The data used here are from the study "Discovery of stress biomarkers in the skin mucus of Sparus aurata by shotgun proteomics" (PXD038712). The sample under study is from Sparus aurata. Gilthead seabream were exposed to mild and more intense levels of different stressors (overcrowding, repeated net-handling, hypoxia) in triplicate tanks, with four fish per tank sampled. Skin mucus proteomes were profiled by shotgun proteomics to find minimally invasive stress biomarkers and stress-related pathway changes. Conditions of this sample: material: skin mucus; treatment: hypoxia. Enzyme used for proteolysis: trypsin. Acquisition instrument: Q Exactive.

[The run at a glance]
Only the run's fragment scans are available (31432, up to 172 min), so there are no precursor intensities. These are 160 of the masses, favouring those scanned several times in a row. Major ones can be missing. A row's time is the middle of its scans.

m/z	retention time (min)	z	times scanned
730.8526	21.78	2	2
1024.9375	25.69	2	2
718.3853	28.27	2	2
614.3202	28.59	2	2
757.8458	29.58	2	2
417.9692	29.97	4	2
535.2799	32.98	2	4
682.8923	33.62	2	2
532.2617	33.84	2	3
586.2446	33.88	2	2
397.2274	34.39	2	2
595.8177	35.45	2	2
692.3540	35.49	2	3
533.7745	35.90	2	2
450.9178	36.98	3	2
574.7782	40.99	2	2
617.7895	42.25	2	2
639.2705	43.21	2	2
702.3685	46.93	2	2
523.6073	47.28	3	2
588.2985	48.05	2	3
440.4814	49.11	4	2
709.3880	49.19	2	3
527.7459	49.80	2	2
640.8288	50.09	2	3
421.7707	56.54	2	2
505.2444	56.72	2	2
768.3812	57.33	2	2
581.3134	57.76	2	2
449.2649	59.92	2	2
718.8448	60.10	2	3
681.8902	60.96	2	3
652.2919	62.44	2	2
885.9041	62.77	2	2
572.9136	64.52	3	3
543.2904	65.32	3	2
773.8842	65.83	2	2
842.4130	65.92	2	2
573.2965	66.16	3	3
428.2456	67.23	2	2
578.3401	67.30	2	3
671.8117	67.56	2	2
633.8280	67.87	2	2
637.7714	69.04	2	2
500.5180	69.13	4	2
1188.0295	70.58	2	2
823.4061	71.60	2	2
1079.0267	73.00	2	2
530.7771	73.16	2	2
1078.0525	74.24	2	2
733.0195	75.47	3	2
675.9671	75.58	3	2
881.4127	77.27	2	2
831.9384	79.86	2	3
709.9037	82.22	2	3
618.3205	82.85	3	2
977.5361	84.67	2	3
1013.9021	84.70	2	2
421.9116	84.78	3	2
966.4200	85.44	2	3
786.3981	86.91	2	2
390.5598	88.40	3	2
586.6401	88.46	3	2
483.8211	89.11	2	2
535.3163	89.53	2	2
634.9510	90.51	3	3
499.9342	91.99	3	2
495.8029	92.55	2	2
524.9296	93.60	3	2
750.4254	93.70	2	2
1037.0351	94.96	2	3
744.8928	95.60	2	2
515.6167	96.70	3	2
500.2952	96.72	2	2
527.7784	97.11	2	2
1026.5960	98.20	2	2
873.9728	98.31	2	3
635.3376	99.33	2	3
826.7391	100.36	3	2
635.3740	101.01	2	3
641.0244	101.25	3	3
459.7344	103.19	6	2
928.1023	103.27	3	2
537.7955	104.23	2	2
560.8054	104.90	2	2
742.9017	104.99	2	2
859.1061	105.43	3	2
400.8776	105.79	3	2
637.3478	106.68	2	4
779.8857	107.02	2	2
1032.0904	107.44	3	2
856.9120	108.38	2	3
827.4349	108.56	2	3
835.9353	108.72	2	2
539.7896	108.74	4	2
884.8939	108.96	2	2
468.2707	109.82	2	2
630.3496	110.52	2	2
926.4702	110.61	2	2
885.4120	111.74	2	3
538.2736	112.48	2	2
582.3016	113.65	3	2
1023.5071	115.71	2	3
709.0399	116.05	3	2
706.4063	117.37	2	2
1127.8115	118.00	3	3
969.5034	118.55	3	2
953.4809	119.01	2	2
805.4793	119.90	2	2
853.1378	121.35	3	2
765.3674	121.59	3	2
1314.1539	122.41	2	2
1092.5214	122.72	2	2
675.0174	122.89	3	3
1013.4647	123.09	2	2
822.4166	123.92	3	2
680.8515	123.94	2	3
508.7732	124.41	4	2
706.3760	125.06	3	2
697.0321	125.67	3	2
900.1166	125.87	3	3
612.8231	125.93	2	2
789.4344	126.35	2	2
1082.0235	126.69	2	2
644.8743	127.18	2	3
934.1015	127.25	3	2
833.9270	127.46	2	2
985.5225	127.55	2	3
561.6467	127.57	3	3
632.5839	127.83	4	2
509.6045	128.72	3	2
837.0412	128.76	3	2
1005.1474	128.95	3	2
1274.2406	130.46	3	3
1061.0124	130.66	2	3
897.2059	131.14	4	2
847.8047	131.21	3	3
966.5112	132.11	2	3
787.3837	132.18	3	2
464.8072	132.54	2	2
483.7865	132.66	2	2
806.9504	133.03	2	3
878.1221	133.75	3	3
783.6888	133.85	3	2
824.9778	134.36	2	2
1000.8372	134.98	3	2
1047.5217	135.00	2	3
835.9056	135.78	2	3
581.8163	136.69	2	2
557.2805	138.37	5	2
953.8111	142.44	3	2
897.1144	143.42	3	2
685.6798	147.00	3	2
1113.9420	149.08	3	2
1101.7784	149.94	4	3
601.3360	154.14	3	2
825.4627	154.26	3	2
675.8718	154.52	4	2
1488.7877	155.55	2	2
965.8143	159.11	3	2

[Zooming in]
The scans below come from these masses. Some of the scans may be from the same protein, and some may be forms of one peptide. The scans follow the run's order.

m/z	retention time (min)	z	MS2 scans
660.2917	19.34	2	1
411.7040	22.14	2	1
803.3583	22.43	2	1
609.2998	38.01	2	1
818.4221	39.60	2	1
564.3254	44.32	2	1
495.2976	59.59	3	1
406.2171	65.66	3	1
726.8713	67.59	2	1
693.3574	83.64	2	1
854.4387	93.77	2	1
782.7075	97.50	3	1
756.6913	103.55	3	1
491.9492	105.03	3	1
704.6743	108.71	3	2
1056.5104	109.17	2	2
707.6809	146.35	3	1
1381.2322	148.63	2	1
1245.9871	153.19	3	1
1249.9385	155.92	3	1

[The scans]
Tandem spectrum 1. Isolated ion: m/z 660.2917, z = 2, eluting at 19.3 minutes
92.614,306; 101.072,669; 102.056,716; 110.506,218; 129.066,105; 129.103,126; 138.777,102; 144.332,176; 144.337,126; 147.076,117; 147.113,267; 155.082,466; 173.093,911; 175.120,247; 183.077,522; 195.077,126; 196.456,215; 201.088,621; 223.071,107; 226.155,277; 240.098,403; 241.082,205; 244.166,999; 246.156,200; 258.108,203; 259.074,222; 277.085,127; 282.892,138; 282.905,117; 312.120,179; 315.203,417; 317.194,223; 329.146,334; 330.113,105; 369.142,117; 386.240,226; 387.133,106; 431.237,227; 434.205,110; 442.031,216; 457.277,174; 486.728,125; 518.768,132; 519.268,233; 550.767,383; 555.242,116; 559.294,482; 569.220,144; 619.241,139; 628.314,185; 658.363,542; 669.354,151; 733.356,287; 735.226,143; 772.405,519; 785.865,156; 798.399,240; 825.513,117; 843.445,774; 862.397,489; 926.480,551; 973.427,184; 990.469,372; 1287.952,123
Potential peptides:
* EAEQEEM(+15.99)AAAPK	0.99
Protein: Trichohyalin-like (LOC115581325, A0A671U6P6)
Ions assigned:
| m/z | ion |
|---|---|
| 147.113 | y1 +K |
| 244.166 | y2 +P |
| 315.203 | y3 +A |
| 386.240 | y4 +A |
| 457.277 | y5 +A |
| 733.356 | y7 +EM(+15.99) |
| 862.397 | y8 +E |
| 201.088 | b2 +EA |
| 129.103 | y1-H2O |
| 226.155 | y2-H2O |
| 669.354 | y7-CH4SO |
| 798.399 | y8-CH4SO |
| 973.427 | y9-NH3 |
| 486.728 | y9-H2O++ |
| 183.077 | b2-H2O |
| 312.120 | b3-H2O |
| 569.220 | b5-H2O |
| 102.056 | a1 |
| 173.093 | a2 |
| 101.072 | Q immonium |
Likely also present: AEQM(+15.99)ANVQNAAR, 2+, precursor 659.81. Ions: y1 175.120, y2 246.156, y3 317.194, b3 329.146, y4 431.237, y5 559.294, y6 658.363, y7 772.405, y8 843.445

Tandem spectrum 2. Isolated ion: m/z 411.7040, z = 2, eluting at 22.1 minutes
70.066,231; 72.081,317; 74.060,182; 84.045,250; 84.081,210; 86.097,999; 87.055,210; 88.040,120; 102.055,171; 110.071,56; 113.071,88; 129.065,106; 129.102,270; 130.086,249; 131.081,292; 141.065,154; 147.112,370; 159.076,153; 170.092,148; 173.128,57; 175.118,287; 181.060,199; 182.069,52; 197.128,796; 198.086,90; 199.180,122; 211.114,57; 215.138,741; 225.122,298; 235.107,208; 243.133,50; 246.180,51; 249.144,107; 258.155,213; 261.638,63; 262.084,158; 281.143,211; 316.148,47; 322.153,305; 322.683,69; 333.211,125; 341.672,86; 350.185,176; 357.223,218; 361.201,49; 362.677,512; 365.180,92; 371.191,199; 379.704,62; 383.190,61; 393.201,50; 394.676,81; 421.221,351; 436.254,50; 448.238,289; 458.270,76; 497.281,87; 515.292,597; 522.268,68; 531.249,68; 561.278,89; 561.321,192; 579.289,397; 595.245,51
Potential peptides:
* NM(+15.99)LDSVK	0.99
Protein: Tubulin-specific chaperone A (TBCA, A0A671V0R4)
Ions assigned:
| m/z | ion |
|---|---|
| 147.112 | y1 +K |
| 246.180 | y2 +V |
| 333.211 | y3 +S |
| 448.238 | y4 +D |
| 561.321 | y5 +L |
| 262.084 | b2 +NM(+15.99) |
| 129.102 | y1-H2O |
| 130.086 | y1-NH3 |
| 198.086 | b2-CH4SO |
| 87.055 | a1 |
| 379.704 | parent-CH4SO++ |
| 316.148 | internal LDS |
| 72.081 | V immonium |
| 84.081 | K-NH3 immonium |
| 86.097 | L/I immonium |
| 88.040 | D immonium |

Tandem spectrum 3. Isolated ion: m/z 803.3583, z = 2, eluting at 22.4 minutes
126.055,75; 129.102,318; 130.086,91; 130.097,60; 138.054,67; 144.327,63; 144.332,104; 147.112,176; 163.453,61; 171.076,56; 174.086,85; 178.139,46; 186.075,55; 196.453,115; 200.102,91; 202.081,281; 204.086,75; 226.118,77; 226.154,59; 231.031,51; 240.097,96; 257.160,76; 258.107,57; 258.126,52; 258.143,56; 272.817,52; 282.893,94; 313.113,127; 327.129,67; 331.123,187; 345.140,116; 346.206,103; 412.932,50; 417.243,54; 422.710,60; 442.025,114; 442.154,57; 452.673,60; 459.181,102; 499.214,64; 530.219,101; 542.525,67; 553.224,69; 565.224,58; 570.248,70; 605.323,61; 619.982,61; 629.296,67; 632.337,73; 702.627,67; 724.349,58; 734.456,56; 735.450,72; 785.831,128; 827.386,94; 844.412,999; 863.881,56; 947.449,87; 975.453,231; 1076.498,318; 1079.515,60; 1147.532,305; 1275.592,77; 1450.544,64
Potential peptides:
* NSEQATMPDNTAAQK	0.90
Protein: Myosin, heavy chain 11b, smooth muscle (LOC115575914, A0A671X4D1)
Ions assigned:
| m/z | ion |
|---|---|
| 147.112 | y1 +K |
| 346.206 | y3 +AQ |
| 417.243 | y4 +A |
| 632.337 | y6 +NT |
| 844.412 | y8 +PD |
| 422.710 | y8++ |
| 975.453 | y9 +M |
| 1076.498 | y10 +T |
| 1147.532 | y11 +A |
| 1275.592 | y12 +Q |
| 202.081 | b2 +NS |
| 331.123 | b3 +E |
| 459.181 | b4 +Q |
| 530.219 | b5 +A |
| 129.102 | y1-H2O |
| 130.086 | y1-NH3 |
| 257.160 | y2-H2O |
| 258.143 | y2-NH3 |
| 827.386 | y8-NH3 |
| 629.296 | y12-H2O++ |
| 313.113 | b3-H2O |
| 442.154 | b4-NH3 |
| 174.086 | a2 |
| 200.102 | internal QA |
| 240.097 | internal EQ-H2O |
| 258.107 | internal EQ |
| 327.129 | internal PDN |
| 345.140 | internal SEQ |
| 499.214 | internal PDNTA |
| 570.248 | internal PDNTAA |

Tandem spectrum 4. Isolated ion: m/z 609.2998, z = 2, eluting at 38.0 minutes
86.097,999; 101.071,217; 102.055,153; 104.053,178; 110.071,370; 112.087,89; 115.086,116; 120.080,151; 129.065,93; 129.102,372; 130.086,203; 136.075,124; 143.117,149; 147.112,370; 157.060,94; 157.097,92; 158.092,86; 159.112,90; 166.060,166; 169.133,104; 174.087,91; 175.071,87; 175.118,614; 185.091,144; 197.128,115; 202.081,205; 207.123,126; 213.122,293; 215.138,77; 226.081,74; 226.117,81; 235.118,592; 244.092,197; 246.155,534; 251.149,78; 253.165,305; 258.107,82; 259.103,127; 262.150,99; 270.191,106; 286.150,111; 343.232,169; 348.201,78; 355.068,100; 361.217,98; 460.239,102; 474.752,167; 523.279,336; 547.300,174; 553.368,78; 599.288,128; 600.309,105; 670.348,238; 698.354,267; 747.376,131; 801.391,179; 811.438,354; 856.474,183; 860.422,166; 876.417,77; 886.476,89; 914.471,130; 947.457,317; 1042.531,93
Potential peptides:
* NSGVAQADWAAK	0.90
Protein: Myosin, heavy chain 11b, smooth muscle (LOC115575914, A0A671X4D1)
Ions assigned:
| m/z | ion |
|---|---|
| 147.112 | y1 +K |
| 860.422 | y8 |
| 202.081 | b2 +NS |
| 259.103 | b3 +G |
| 129.102 | y1-H2O |
| 130.086 | y1-NH3 |
| 174.087 | a2 |
| 101.071 | Q immonium |

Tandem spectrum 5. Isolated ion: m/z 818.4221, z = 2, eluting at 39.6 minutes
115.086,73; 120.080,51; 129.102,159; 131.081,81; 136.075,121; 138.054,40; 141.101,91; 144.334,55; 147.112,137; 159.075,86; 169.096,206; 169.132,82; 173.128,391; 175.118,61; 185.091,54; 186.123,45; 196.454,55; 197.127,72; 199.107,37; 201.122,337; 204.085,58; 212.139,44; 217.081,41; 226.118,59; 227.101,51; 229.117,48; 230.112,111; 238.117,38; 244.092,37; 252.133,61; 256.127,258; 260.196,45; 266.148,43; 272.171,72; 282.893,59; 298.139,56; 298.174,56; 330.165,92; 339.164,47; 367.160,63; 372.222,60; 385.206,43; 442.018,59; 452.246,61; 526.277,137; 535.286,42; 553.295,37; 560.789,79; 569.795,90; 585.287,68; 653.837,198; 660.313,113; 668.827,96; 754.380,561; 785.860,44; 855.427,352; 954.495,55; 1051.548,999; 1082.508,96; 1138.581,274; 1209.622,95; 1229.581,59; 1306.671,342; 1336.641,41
Potential peptides:
* TVEPASPVTPEQQPR	0.99
Protein: Trichohyalin-like (LOC115581325, A0A671U6P6)
Ions assigned:
| m/z | ion |
|---|---|
| 175.118 | y1 +R |
| 272.171 | y2 +P |
| 754.380 | y6 |
| 855.427 | y7 +T |
| 954.495 | y8 +V |
| 1051.548 | y9 +P |
| 526.277 | y9++ |
| 1138.581 | y10 +S |
| 569.795 | y10++ |
| 1209.622 | y11 +A |
| 1306.671 | y12 +P |
| 653.837 | y12++ |
| 201.122 | b2 +TV |
| 330.165 | b3 +E |
| 585.287 | b6 +PAS |
| 560.789 | y10-H2O++ |
| 173.128 | a2 |
| 131.081 | internal AS-CO |
| 141.101 | internal PA-CO |
| 159.075 | internal AS |
| 169.096 | internal PA |
| 169.132 | internal PV-CO |
| 185.091 | internal SP |
| 197.127 | internal PV |
| 199.107 | internal TP |
| 226.118 | internal QP |
| 227.101 | internal EP |
| 229.117 | internal VE |
| 238.117 | internal PAS-H2O |
| 256.127 | internal PAS |
| 298.139 | internal EPA |
| 298.174 | internal PVT |
| 385.206 | internal SPVT |
| 452.246 | internal PASPV |
| 553.295 | internal PASPVT |

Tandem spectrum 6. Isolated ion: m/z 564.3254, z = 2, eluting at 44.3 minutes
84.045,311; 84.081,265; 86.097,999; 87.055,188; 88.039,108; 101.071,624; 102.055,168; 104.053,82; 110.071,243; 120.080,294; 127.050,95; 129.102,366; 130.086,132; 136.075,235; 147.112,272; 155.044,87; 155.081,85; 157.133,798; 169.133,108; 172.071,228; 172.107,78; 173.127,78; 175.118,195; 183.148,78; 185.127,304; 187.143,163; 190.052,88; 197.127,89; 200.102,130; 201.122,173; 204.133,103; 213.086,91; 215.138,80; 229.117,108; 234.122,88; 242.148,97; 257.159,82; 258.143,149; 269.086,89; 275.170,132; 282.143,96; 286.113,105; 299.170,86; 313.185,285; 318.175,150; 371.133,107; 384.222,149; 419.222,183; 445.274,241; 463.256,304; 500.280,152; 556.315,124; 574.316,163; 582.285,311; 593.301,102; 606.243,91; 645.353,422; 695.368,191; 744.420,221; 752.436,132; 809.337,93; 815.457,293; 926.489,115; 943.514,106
Potential peptides:
* AIQAVAEGLQK	0.99
Protein: RAC-alpha serine/threonine-protein kinase (AKT1, A0A671XJ74)
Ions assigned:
| m/z | ion |
|---|---|
| 147.112 | y1 +K |
| 275.170 | y2 +Q |
| 445.274 | y4 +GL |
| 574.316 | y5 +E |
| 645.353 | y6 +A |
| 744.420 | y7 +V |
| 815.457 | y8 +A |
| 943.514 | y9 +Q |
| 185.127 | b2 +AI |
| 313.185 | b3 +Q |
| 384.222 | b4 +A |
| 129.102 | y1-H2O |
| 130.086 | y1-NH3 |
| 257.159 | y2-H2O |
| 258.143 | y2-NH3 |
| 926.489 | y9-NH3 |
| 463.256 | y9-H2O++ |
| 157.133 | a2 |
| 172.107 | internal QA-CO |
| 200.102 | internal QA |
| 242.148 | internal IQ |
| 299.170 | internal QAV |
| 84.045 | E-H2O immonium |
| 84.081 | K-NH3 immonium |
| 86.097 | L/I immonium |
| 101.071 | Q immonium |
| 102.055 | E immonium |
Likely also present: GNNFLYTNGK, 2+, precursor 564.28. Ions: b2 172.071, y2 204.133, b3 286.113, y3 318.175, y4 419.222, y5 582.285, y6 695.368

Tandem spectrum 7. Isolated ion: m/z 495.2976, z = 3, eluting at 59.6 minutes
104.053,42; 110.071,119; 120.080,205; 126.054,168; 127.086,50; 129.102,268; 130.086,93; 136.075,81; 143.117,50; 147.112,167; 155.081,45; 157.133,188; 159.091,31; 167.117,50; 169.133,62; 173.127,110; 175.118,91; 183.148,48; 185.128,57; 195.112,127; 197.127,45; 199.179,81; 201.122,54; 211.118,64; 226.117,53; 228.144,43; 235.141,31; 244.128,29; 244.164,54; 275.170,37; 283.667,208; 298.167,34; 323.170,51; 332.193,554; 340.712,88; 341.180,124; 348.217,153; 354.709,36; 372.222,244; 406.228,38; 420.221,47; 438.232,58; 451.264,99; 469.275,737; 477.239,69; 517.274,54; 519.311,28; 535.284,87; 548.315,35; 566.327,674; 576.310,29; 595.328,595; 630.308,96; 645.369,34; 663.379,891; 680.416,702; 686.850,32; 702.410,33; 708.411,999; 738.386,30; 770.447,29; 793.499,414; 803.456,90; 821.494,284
Potential peptides:
* ARPVGGGLLPPPPGAK	0.99
Protein: NECAP endocytosis associated 2 (NECAP2, A0A671THZ0)
Ions assigned:
| m/z | ion |
|---|---|
| 147.112 | y1 +K |
| 275.170 | y3 +GA |
| 372.222 | y4 +P |
| 469.275 | y5 +P |
| 235.141 | y5++ |
| 566.327 | y6 +P |
| 283.667 | y6++ |
| 663.379 | y7 +P |
| 332.193 | y7++ |
| 228.144 | b2 +AR |
| 595.328 | b7 |
| 298.167 | b7++ |
| 708.411 | b8 +L |
| 354.709 | b8++ |
| 821.494 | b9 +L |
| 129.102 | y1-H2O |
| 130.086 | y1-NH3 |
| 201.122 | y2-NH3 |
| 211.118 | b2-NH3 |
| 451.264 | b10-NH3++ |
| 548.315 | b12-NH3++ |
| 680.416 | a8 |
| 793.499 | a9 |
| 127.086 | internal PG-CO |
| 155.081 | internal PG |
| 167.117 | internal PP-CO |
| 169.133 | internal PV-CO |
| 195.112 | internal PP |
| 197.127 | internal PV |
| 226.117 | internal PGA |
| 323.170 | internal PPGA |
| 420.221 | internal PPPGA |
| 517.274 | internal PPPPGA |

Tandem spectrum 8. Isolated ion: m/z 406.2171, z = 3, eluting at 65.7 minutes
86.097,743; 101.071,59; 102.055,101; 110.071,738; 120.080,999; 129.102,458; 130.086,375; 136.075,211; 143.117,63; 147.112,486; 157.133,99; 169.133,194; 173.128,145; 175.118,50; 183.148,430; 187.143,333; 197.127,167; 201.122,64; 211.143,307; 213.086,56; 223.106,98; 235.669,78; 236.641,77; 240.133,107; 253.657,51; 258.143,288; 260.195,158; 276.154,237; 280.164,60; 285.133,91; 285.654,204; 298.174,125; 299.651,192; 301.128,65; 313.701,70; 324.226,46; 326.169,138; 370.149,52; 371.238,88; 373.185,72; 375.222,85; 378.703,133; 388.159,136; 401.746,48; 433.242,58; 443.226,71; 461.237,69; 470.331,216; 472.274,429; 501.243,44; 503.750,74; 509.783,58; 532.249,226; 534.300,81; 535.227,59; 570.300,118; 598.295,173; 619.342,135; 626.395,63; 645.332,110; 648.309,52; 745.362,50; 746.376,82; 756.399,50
Potential peptides:
* PLSYHFPVEK	0.99
Protein: Mesencephalic astrocyte-derived neurotrophic factor (MANF, A0A671W811)
Ions assigned:
| m/z | ion |
|---|---|
| 147.112 | y1 +K |
| 276.154 | y2 +E |
| 375.222 | y3 +V |
| 472.274 | y4 +P |
| 236.641 | y4++ |
| 619.342 | y5 +F |
| 756.399 | y6 +H |
| 378.703 | y6++ |
| 503.750 | y8++ +SY |
| 211.143 | b2 +PL |
| 298.174 | b3 +S |
| 461.237 | b4 +Y |
| 598.295 | b5 +H |
| 299.651 | b5++ |
| 745.362 | b6 +F |
| 373.185 | b6++ |
| 129.102 | y1-H2O |
| 130.086 | y1-NH3 |
| 258.143 | y2-H2O |
| 280.164 | b3-H2O |
| 443.226 | b4-H2O |
| 183.148 | a2 |
| 433.242 | a4 |
| 570.300 | a5 |
| 169.133 | internal PV-CO |
| 173.128 | internal LS-CO |
| 197.127 | internal PV |
| 201.122 | internal LS |
| 285.133 | internal HF |
| 301.128 | internal YH |
| 326.169 | internal PVE |
| 370.149 | internal SYH-H2O |
| 388.159 | internal SYH |
| 501.243 | internal LSYH |
| 535.227 | internal SYHF |
| 86.097 | L/I immonium |
| 102.055 | E immonium |
| 110.071 | H immonium |
| 120.080 | F immonium |
| 136.075 | Y immonium |

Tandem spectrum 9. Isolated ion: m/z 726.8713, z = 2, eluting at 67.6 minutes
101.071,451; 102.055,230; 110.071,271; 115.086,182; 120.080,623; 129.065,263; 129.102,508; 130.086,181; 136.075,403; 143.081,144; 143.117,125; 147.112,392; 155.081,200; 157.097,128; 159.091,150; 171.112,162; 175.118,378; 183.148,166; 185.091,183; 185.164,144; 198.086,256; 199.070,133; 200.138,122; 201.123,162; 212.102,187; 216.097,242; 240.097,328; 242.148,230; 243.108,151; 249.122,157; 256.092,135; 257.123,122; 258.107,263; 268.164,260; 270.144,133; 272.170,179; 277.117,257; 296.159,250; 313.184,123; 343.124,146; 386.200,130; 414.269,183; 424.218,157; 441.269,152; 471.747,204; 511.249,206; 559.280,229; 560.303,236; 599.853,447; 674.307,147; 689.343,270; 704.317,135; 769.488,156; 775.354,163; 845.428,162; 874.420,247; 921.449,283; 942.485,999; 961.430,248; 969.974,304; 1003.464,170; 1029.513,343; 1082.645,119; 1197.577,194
Potential peptides:
* (-17.03)-QAIQSPGVEGVQEK	0.99
Protein: Family with sequence similarity 49 member Ba (LOC115572486, A0A671USI8)
Ions assigned:
| m/z | ion |
|---|---|
| 147.112 | y1 +K |
| 560.303 | y5 |
| 689.343 | y6 +E |
| 845.428 | y8 +GV |
| 942.485 | y9 +P |
| 471.747 | y9++ |
| 1029.513 | y10 +S |
| 296.159 | b3 +(-17.03)-QAI |
| 424.218 | b4 +Q |
| 511.249 | b5 +S |
| 129.102 | y1-H2O |
| 130.086 | y1-NH3 |
| 386.200 | y3-H2O |
| 155.081 | a2 |
| 268.164 | a3 |
| 313.184 | internal AIQ |
| 101.071 | Q immonium |
| 102.055 | E immonium |

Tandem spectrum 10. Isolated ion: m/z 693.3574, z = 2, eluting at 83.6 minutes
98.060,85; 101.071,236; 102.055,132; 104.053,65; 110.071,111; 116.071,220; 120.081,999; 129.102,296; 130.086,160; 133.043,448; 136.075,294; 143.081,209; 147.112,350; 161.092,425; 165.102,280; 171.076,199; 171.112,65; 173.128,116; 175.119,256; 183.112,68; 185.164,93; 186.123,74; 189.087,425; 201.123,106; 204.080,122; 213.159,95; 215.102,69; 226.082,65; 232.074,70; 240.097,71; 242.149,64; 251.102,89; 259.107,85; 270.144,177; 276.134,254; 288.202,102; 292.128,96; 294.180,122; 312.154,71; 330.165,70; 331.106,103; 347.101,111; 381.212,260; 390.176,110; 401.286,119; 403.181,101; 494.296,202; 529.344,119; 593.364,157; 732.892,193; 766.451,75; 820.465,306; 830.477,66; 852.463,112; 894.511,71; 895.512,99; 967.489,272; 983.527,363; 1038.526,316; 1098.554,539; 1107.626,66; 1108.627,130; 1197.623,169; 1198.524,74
Potential peptides:
* STVDYQYQLLR	0.99
Protein: poly(A)-specific ribonuclease (CNOT8, A0A671TTC9)
Ions assigned:
| m/z | ion |
|---|---|
| 175.119 | y1 +R |
| 288.202 | y2 +L |
| 401.286 | y3 +L |
| 529.344 | y4 +Q |
| 820.465 | y6 +QY |
| 983.527 | y7 +Y |
| 1098.554 | y8 +D |
| 1197.623 | y9 +V |
| 189.087 | b2 +ST |
| 403.181 | b4 +VD |
| 171.076 | b2-H2O |
| 270.144 | b3-H2O |
| 161.092 | a2 |
| 101.071 | Q immonium |
| 136.075 | Y immonium |

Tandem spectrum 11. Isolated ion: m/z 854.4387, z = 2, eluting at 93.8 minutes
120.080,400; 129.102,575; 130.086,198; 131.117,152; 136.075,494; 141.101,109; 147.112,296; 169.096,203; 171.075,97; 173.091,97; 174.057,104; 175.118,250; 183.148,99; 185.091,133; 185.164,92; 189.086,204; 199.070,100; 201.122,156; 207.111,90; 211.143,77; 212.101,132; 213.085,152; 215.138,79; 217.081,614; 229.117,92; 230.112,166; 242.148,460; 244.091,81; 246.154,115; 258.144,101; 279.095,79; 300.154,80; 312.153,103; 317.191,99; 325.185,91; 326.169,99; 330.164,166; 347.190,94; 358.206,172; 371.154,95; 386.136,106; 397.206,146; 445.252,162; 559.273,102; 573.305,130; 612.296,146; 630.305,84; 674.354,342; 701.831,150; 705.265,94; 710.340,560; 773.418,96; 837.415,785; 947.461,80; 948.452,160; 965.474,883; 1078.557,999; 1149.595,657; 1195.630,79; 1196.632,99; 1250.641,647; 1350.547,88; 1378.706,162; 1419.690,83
Potential peptides:
* SELQTALQYTQQAAR	0.99
Protein: Golgin A2 (GOLGA2, A0A671V0P9)
Ions assigned:
| m/z | ion |
|---|---|
| 175.118 | y1 +R |
| 246.154 | y2 +A |
| 317.191 | y3 +A |
| 445.252 | y4 +Q |
| 573.305 | y5 +Q |
| 674.354 | y6 +T |
| 837.415 | y7 +Y |
| 965.474 | y8 +Q |
| 1078.557 | y9 +L |
| 1149.595 | y10 +A |
| 1250.641 | y11 +T |
| 1378.706 | y12 +Q |
| 217.081 | b2 +SE |
| 330.164 | b3 +L |
| 559.273 | b5 +QT |
| 630.305 | b6 +A |
| 947.461 | y8-H2O |
| 948.452 | y8-NH3 |
| 199.070 | b2-H2O |
| 312.153 | b3-H2O |
| 612.296 | b6-H2O |
| 189.086 | a2 |
| 173.091 | internal TA |
| 212.101 | internal QT-H2O |
| 230.112 | internal QT |
| 242.148 | internal LQ |
| 136.075 | Y immonium |

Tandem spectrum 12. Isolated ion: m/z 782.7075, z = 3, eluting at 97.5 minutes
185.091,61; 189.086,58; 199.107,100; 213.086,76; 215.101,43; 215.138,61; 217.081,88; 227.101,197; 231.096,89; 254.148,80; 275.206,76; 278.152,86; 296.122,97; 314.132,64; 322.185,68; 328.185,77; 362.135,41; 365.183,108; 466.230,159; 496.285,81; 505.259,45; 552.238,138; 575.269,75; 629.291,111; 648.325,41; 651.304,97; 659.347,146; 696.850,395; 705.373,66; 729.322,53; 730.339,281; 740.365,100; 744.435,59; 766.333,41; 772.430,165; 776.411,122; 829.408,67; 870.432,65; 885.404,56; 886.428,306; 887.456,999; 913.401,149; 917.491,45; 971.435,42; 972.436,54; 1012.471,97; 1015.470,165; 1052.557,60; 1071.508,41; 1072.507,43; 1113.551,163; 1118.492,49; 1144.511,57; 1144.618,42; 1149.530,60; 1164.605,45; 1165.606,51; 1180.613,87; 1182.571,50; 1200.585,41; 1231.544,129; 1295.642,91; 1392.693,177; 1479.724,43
Potential peptides: no peptide assigned

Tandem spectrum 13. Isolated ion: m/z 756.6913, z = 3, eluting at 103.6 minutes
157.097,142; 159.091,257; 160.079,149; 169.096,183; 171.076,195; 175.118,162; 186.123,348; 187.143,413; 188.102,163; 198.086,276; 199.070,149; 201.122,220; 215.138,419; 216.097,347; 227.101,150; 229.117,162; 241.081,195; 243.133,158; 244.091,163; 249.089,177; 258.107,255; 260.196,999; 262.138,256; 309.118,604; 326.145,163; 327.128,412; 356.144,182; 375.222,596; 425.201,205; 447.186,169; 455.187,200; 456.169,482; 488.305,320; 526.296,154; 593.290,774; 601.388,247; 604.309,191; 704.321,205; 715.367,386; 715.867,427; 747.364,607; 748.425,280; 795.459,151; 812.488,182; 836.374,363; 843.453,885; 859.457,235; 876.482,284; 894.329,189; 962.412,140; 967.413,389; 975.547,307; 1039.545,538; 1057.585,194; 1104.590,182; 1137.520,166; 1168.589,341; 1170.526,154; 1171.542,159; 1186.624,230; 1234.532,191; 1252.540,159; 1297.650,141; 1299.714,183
Potential peptides:
* M(+15.99)TIGKPEELDGLMDQPAYDK picked at isotope +1	0.90
Protein: Glycine cleavage system H protein (gcshb, A0A671XL15)
Ions assigned:
| m/z | ion |
|---|---|
| 262.138 | y2 +DK |
| 425.201 | y3 +Y |
| 593.290 | y5 +PA |
| 836.374 | y7 +DQ |
| 967.413 | y8 +M |
| 1137.520 | y10 +GL |
| 1252.540 | y11 +D |
| 249.089 | b2 +M(+15.99)T |
| 704.321 | y6-NH3 |
| 1234.532 | y11-H2O |
| 1170.526 | b11-NH3 |

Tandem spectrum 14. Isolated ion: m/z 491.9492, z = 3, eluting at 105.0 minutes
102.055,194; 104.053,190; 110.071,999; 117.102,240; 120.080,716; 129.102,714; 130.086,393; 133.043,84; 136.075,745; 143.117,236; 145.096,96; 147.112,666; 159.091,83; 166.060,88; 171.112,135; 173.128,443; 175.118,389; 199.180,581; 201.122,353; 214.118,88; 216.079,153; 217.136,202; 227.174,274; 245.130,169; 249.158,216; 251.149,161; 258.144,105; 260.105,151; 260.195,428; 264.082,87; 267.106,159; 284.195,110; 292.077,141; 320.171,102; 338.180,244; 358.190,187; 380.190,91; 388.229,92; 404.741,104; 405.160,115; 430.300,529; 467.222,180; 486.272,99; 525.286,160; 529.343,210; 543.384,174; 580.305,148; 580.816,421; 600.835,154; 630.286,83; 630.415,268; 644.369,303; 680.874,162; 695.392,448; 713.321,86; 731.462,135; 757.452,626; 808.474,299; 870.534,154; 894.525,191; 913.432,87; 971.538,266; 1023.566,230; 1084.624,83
Potential peptides:
* LSLHEYTSIGLLK	0.99
Protein: Succinate--CoA ligase [ADP-forming] subunit beta, mitochondrial (SUCLA2, A0A671TS27)
Ions assigned:
| m/z | ion |
|---|---|
| 147.112 | y1 +K |
| 260.195 | y2 +L |
| 430.300 | y4 +GL |
| 543.384 | y5 +I |
| 630.415 | y6 +S |
| 731.462 | y7 +T |
| 894.525 | y8 +Y |
| 1023.566 | y9 +E |
| 580.816 | y10++ +H |
| 680.874 | y12++ +SL |
| 201.122 | b2 +LS |
| 580.305 | b5 +LHE |
| 129.102 | y1-H2O |
| 130.086 | y1-NH3 |
| 913.432 | b8-H2O |
| 173.128 | a2 |
| 486.272 | parent-NH3+++ |
| 143.117 | internal IG-CO |
| 171.112 | internal IG |
| 199.180 | internal LL-CO |
| 227.174 | internal LL |
| 251.149 | internal LH |
| 258.144 | internal SIG |
| 267.106 | internal HE |
| 284.195 | internal IGL |
| 320.171 | internal SLH-H2O |
| 338.180 | internal SLH |
| 380.190 | internal LHE |
| 467.222 | internal SLHE |
| 102.055 | E immonium |
| 110.071 | H immonium |
| 136.075 | Y immonium |

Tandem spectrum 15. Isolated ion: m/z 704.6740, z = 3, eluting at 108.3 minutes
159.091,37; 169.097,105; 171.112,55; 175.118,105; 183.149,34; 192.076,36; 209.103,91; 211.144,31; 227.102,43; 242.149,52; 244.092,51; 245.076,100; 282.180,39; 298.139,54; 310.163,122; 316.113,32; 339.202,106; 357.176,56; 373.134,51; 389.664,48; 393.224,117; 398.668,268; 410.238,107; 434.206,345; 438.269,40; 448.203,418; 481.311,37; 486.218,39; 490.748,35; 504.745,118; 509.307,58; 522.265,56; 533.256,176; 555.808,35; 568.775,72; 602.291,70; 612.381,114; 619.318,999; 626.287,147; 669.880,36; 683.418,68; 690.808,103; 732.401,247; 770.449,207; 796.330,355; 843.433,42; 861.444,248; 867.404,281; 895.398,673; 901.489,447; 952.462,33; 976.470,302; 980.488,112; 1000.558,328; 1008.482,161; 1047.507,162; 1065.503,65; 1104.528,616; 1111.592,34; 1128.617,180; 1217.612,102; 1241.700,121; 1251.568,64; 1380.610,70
Potential peptides:
* AHDRDGSGVIGADELPEAFR	0.99
Protein: Calpain small 1a (capns1a, U5YQT2)
Ions assigned:
| m/z | ion |
|---|---|
| 175.118 | y1 +R |
| 393.224 | y3 +AF |
| 522.265 | y4 +E |
| 619.318 | y5 +P |
| 310.163 | y5++ |
| 732.401 | y6 +L |
| 861.444 | y7 +E |
| 976.470 | y8 +D |
| 1047.507 | y9 +A |
| 1104.528 | y10 +G |
| 1217.612 | y11 +I |
| 952.462 | y18++ |
| 209.103 | b2 +AH |
| 796.330 | b8 |
| 398.668 | b8++ |
| 895.398 | b9 +V |
| 448.203 | b9++ |
| 1008.482 | b10 +I |
| 504.745 | b10++ |
| 1065.503 | b11 +G |
| 533.256 | b11++ |
| 568.775 | b12++ +A |
| 1251.568 | b13 +D |
| 626.287 | b13++ |
| 1380.610 | b14 +E |
| 690.808 | b14++ |
| 602.291 | y5-NH3 |
| 843.433 | y7-H2O |
| 389.664 | b8-H2O++ |
| 867.404 | a9 |
| 980.488 | a10 |
| 171.112 | internal IG |
| 183.149 | internal LP-CO |
| 211.144 | internal LP |
| 227.102 | internal PE |
| 242.149 | internal IGA |
| 244.092 | internal GAD |
| 245.076 | internal DE |
| 298.139 | internal PEA |
| 316.113 | internal ADE |
| 357.176 | internal IGAD |
| 373.134 | internal GADE |

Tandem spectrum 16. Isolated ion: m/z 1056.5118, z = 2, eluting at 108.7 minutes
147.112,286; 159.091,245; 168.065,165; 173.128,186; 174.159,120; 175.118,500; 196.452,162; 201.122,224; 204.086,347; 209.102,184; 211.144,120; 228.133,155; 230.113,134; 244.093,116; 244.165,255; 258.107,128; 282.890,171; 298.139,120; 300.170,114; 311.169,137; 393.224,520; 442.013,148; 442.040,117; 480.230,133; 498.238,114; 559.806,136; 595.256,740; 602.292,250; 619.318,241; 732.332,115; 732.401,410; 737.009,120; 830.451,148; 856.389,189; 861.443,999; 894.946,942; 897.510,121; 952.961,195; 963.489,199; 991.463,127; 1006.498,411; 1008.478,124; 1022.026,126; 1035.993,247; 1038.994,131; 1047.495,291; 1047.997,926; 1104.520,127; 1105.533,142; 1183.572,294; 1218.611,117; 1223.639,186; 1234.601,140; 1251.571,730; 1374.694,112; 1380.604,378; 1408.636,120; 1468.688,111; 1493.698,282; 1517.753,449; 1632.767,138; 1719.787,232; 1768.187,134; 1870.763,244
The same neutral mass as scan 15, at another charge and at about the same time. The peaks in common include scan 15's b13, b14, y1, y3, y5, y6, y7 and y10.
Potential peptides:
* AHDRDGSGVIGADELPEAFR	0.99
Protein: Calpain small 1a (capns1a, U5YQT2)
Ions assigned:
| m/z | ion |
|---|---|
| 175.118 | y1 +R |
| 393.224 | y3 +AF |
| 619.318 | y5 +PE |
| 732.401 | y6 +L |
| 861.443 | y7 +E |
| 1104.520 | y10 +GAD |
| 1517.753 | y15 |
| 1632.767 | y16 +D |
| 894.946 | y17++ +R |
| 209.102 | b2 +AH |
| 480.230 | b4 +DR |
| 595.256 | b5 +D |
| 1008.478 | b10 |
| 1251.571 | b13 +GAD |
| 1380.604 | b14 +E |
| 1493.698 | b15 +L |
| 1719.787 | b17 +PE |
| 602.292 | y5-NH3 |
| 991.463 | b10-NH3 |
| 1047.997 | parent-NH3++ |
| 211.144 | internal LP |
| 244.093 | internal GAD |
| 298.139 | internal PEA |
| 1105.533 | y10 isotope |

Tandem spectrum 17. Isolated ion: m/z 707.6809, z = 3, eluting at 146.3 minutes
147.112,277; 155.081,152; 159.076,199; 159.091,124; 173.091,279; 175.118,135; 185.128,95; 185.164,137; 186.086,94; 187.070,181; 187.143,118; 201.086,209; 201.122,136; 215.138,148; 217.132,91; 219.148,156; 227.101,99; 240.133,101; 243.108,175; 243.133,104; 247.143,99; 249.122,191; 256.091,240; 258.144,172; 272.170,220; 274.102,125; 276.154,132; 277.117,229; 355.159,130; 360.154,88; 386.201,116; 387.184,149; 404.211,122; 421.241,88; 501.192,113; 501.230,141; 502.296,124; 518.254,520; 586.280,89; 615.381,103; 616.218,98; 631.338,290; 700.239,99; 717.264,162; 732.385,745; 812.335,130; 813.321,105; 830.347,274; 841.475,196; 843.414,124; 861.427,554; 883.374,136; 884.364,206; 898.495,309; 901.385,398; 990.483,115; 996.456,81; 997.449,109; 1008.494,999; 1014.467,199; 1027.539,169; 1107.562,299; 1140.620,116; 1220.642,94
Potential peptides:
* AEDNADTLALVFETLNQEK	0.99
Protein: DNA sliding clamp PCNA (PCNA, A0A0E3EKM2)
Ions assigned:
| m/z | ion |
|---|---|
| 147.112 | y1 +K |
| 276.154 | y2 +E |
| 404.211 | y3 +Q |
| 518.254 | y4 +N |
| 631.338 | y5 +L |
| 732.385 | y6 +T |
| 861.427 | y7 +E |
| 1008.494 | y8 +F |
| 1107.562 | y9 +V |
| 1220.642 | y10 +L |
| 201.086 | b2 +AE |
| 501.192 | b5 +DNA |
| 616.218 | b6 +D |
| 717.264 | b7 +T |
| 830.347 | b8 +L |
| 901.385 | b9 +A |
| 1014.467 | b10 +L |
| 258.144 | y2-H2O |
| 386.201 | y3-H2O |
| 387.184 | y3-NH3 |
| 501.230 | y4-NH3 |
| 843.414 | y7-H2O |
| 990.483 | y8-H2O |
| 700.239 | b7-NH3 |
| 812.335 | b8-H2O |
| 813.321 | b8-NH3 |
| 883.374 | b9-H2O |
| 884.364 | b9-NH3 |
| 996.456 | b10-H2O |
| 997.449 | b10-NH3 |
| 173.091 | a2 |
| 159.076 | internal AD-CO |
| 185.128 | internal LA |
| 186.086 | internal NA |
| 187.070 | internal AD |
| 187.143 | internal TL-CO |
| 215.138 | internal TL |
| 219.148 | internal VF-CO |
| 243.108 | internal NQ |
| 247.143 | internal VF |
| 249.122 | internal FE-CO |
| 277.117 | internal FE |

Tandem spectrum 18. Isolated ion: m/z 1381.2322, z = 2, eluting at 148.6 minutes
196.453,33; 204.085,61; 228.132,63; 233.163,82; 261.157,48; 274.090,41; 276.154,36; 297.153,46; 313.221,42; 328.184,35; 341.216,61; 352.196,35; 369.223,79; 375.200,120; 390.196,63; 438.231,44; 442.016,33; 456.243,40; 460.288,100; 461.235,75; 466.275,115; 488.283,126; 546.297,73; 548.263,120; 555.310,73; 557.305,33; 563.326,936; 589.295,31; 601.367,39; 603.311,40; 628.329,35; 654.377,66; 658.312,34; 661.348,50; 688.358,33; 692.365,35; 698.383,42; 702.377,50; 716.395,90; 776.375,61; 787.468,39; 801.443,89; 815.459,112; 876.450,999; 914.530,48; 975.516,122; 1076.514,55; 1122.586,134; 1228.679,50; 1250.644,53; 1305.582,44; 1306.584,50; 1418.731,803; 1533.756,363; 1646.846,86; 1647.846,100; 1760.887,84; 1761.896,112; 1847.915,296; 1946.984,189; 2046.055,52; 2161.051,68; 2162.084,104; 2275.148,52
Potential peptides:
* FIGGIIDVVSNIDPAQFVPSEPPPPR	0.99
Protein: Calpain small 1a (capns1a, U5YQT2)
Ions assigned:
| m/z | ion |
|---|---|
| 369.223 | y3 +PPR |
| 466.275 | y4 +P |
| 563.326 | y5 +P |
| 692.365 | y6 +E |
| 876.450 | y8 +PS |
| 975.516 | y9 +V |
| 1122.586 | y10 +F |
| 1250.644 | y11 +Q |
| 1418.731 | y13 +PA |
| 1533.756 | y14 +D |
| 1646.846 | y15 +I |
| 1760.887 | y16 +N |
| 1847.915 | y17 +S |
| 1946.984 | y18 +V |
| 2046.055 | y19 +V |
| 261.157 | b2 +FI |
| 375.200 | b4 +GG |
| 488.283 | b5 +I |
| 601.367 | b6 +I |
| 716.395 | b7 +D |
| 815.459 | b8 +V |
| 914.530 | b9 +V |
| 1228.679 | b12 +SNI |
| 352.196 | y3-NH3 |
| 546.297 | y5-NH3 |
| 698.383 | b7-H2O |
| 233.163 | a2 |
| 460.288 | a5 |
| 787.468 | a8 |
| 228.132 | internal NI |
| 297.153 | internal PAQ |
| 328.184 | internal IDV |
| 341.216 | internal IGGI |
| 1647.846 | y15 isotope |
| 1761.896 | y16 isotope |

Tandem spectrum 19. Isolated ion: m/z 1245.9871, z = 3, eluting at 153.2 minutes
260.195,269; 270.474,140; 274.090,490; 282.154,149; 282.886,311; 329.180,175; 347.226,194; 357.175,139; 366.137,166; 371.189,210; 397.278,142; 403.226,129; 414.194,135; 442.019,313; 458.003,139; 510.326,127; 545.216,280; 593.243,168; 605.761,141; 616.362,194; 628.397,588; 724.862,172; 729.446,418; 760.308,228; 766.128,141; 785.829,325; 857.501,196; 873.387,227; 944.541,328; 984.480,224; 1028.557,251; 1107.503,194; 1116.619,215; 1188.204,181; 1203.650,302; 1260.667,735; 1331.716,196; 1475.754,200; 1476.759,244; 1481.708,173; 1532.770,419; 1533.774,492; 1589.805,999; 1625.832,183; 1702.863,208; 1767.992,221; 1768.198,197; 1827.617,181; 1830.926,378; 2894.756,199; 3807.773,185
Potential peptides:
* SDSSSVNTLFSPLLVASSLGALGGGSAGSTASQLQDLLK	0.90
Protein: Serine (or cysteine) peptidase inhibitor, clade H, member 2 (serpinh2, A0A671UTK3)
Ions assigned:
| m/z | ion |
|---|---|
| 260.195 | y2 +LK |
| 616.362 | y5 +QDL |
| 729.446 | y6 +L |
| 857.501 | y7 +Q |
| 944.541 | y8 +S |
| 1116.619 | y10 +TA |
| 1203.650 | y11 +S |
| 1260.667 | y12 +G |
| 1331.716 | y13 +A |
| 1475.754 | y15 +GS |
| 1532.770 | y16 +G |
| 1589.805 | y17 +G |
| 1702.863 | y18 +L |
| 1830.926 | y20 +GA |
| 545.216 | b6-H2O |
| 760.308 | b8-H2O |
| 873.387 | b9-H2O |
| 1107.503 | b11-H2O |
| 329.180 | internal NTL |
| 357.175 | internal LQD |
| 397.278 | internal LLVA |
| 1476.759 | y15 isotope |
| 1533.774 | y16 isotope |

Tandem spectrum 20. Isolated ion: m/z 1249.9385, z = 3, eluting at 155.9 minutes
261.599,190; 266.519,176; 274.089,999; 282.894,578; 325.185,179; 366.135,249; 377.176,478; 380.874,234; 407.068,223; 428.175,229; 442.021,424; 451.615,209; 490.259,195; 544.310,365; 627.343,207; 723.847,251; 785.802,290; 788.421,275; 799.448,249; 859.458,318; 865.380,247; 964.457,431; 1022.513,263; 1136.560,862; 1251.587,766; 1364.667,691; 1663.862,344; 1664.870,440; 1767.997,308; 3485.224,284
Potential peptides:
* MIGGNSAPHVPWQAMVYLSEDVLDGGYAGGALISDR picked at isotope +1	0.90
Protein: Haptoglobin (hp, A0A1Z1ED51)
Ions assigned:
| m/z | ion |
|---|---|
| 377.176 | y3 +SDR |
| 490.259 | y4 +I |
| 788.421 | y8 |
| 859.458 | y9 +A |
| 1022.513 | y10 +Y |
| 1136.560 | y12 +GG |
| 1251.587 | y13 +D |
| 1364.667 | y14 +L |
| 964.457 | b10 |
| 723.847 | b14++ |

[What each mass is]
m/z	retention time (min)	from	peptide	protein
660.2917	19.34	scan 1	EAEQEEM(+15.99)AAAPK	Trichohyalin-like (A0A671U6P6)
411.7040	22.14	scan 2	NM(+15.99)LDSVK	TBCA
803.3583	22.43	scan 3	NSEQATMPDNTAAQK	Myosin, heavy chain 11b, smooth muscle (A0A671X4D1)
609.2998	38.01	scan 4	NSGVAQADWAAK	Myosin, heavy chain 11b, smooth muscle (A0A671X4D1)
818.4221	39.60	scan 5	TVEPASPVTPEQQPR	Trichohyalin-like (A0A671U6P6)
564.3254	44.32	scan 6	AIQAVAEGLQK	AKT1
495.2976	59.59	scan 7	ARPVGGGLLPPPPGAK	NECAP2
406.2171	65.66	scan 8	PLSYHFPVEK	MANF
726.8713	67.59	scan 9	(-17.03)-QAIQSPGVEGVQEK	Family with sequence similarity 49 member Ba (A0A671USI8)
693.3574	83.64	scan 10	STVDYQYQLLR	CNOT8
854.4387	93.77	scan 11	SELQTALQYTQQAAR	GOLGA2
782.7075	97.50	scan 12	no label	-
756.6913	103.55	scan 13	M(+15.99)TIGKPEELDGLMDQPAYDK picked at isotope +1	gcshb
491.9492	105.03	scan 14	LSLHEYTSIGLLK	SUCLA2
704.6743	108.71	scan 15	AHDRDGSGVIGADELPEAFR	capns1a
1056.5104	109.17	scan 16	AHDRDGSGVIGADELPEAFR	capns1a
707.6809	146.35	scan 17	AEDNADTLALVFETLNQEK	PCNA
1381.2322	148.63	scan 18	FIGGIIDVVSNIDPAQFVPSEPPPPR	capns1a
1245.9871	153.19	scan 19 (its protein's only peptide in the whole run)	SDSSSVNTLFSPLLVASSLGALGGGSAGSTASQLQDLLK	serpinh2 (rests on one peptide)
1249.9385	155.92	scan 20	MIGGNSAPHVPWQAMVYLSEDVLDGGYAGGALISDR picked at isotope +1	Haptoglobin (A0A1Z1ED51)

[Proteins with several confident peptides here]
- Scans 1 and 5: 2 peptides of Trichohyalin-like (LOC115581325, A0A671U6P6). These scans cover residues 621-635 and 677-688 of its 1775 residues.
- Scans 3 and 4: 2 peptides of Myosin, heavy chain 11b, smooth muscle (LOC115575914, A0A671X4D1). These scans cover residues 20-31 and 362-376 of its 1997 residues.
- Scans 15, 16 and 18: 2 peptides of Calpain small 1a (capns1a, U5YQT2). These scans cover residues 7-32 and 128-147 of its 216 residues.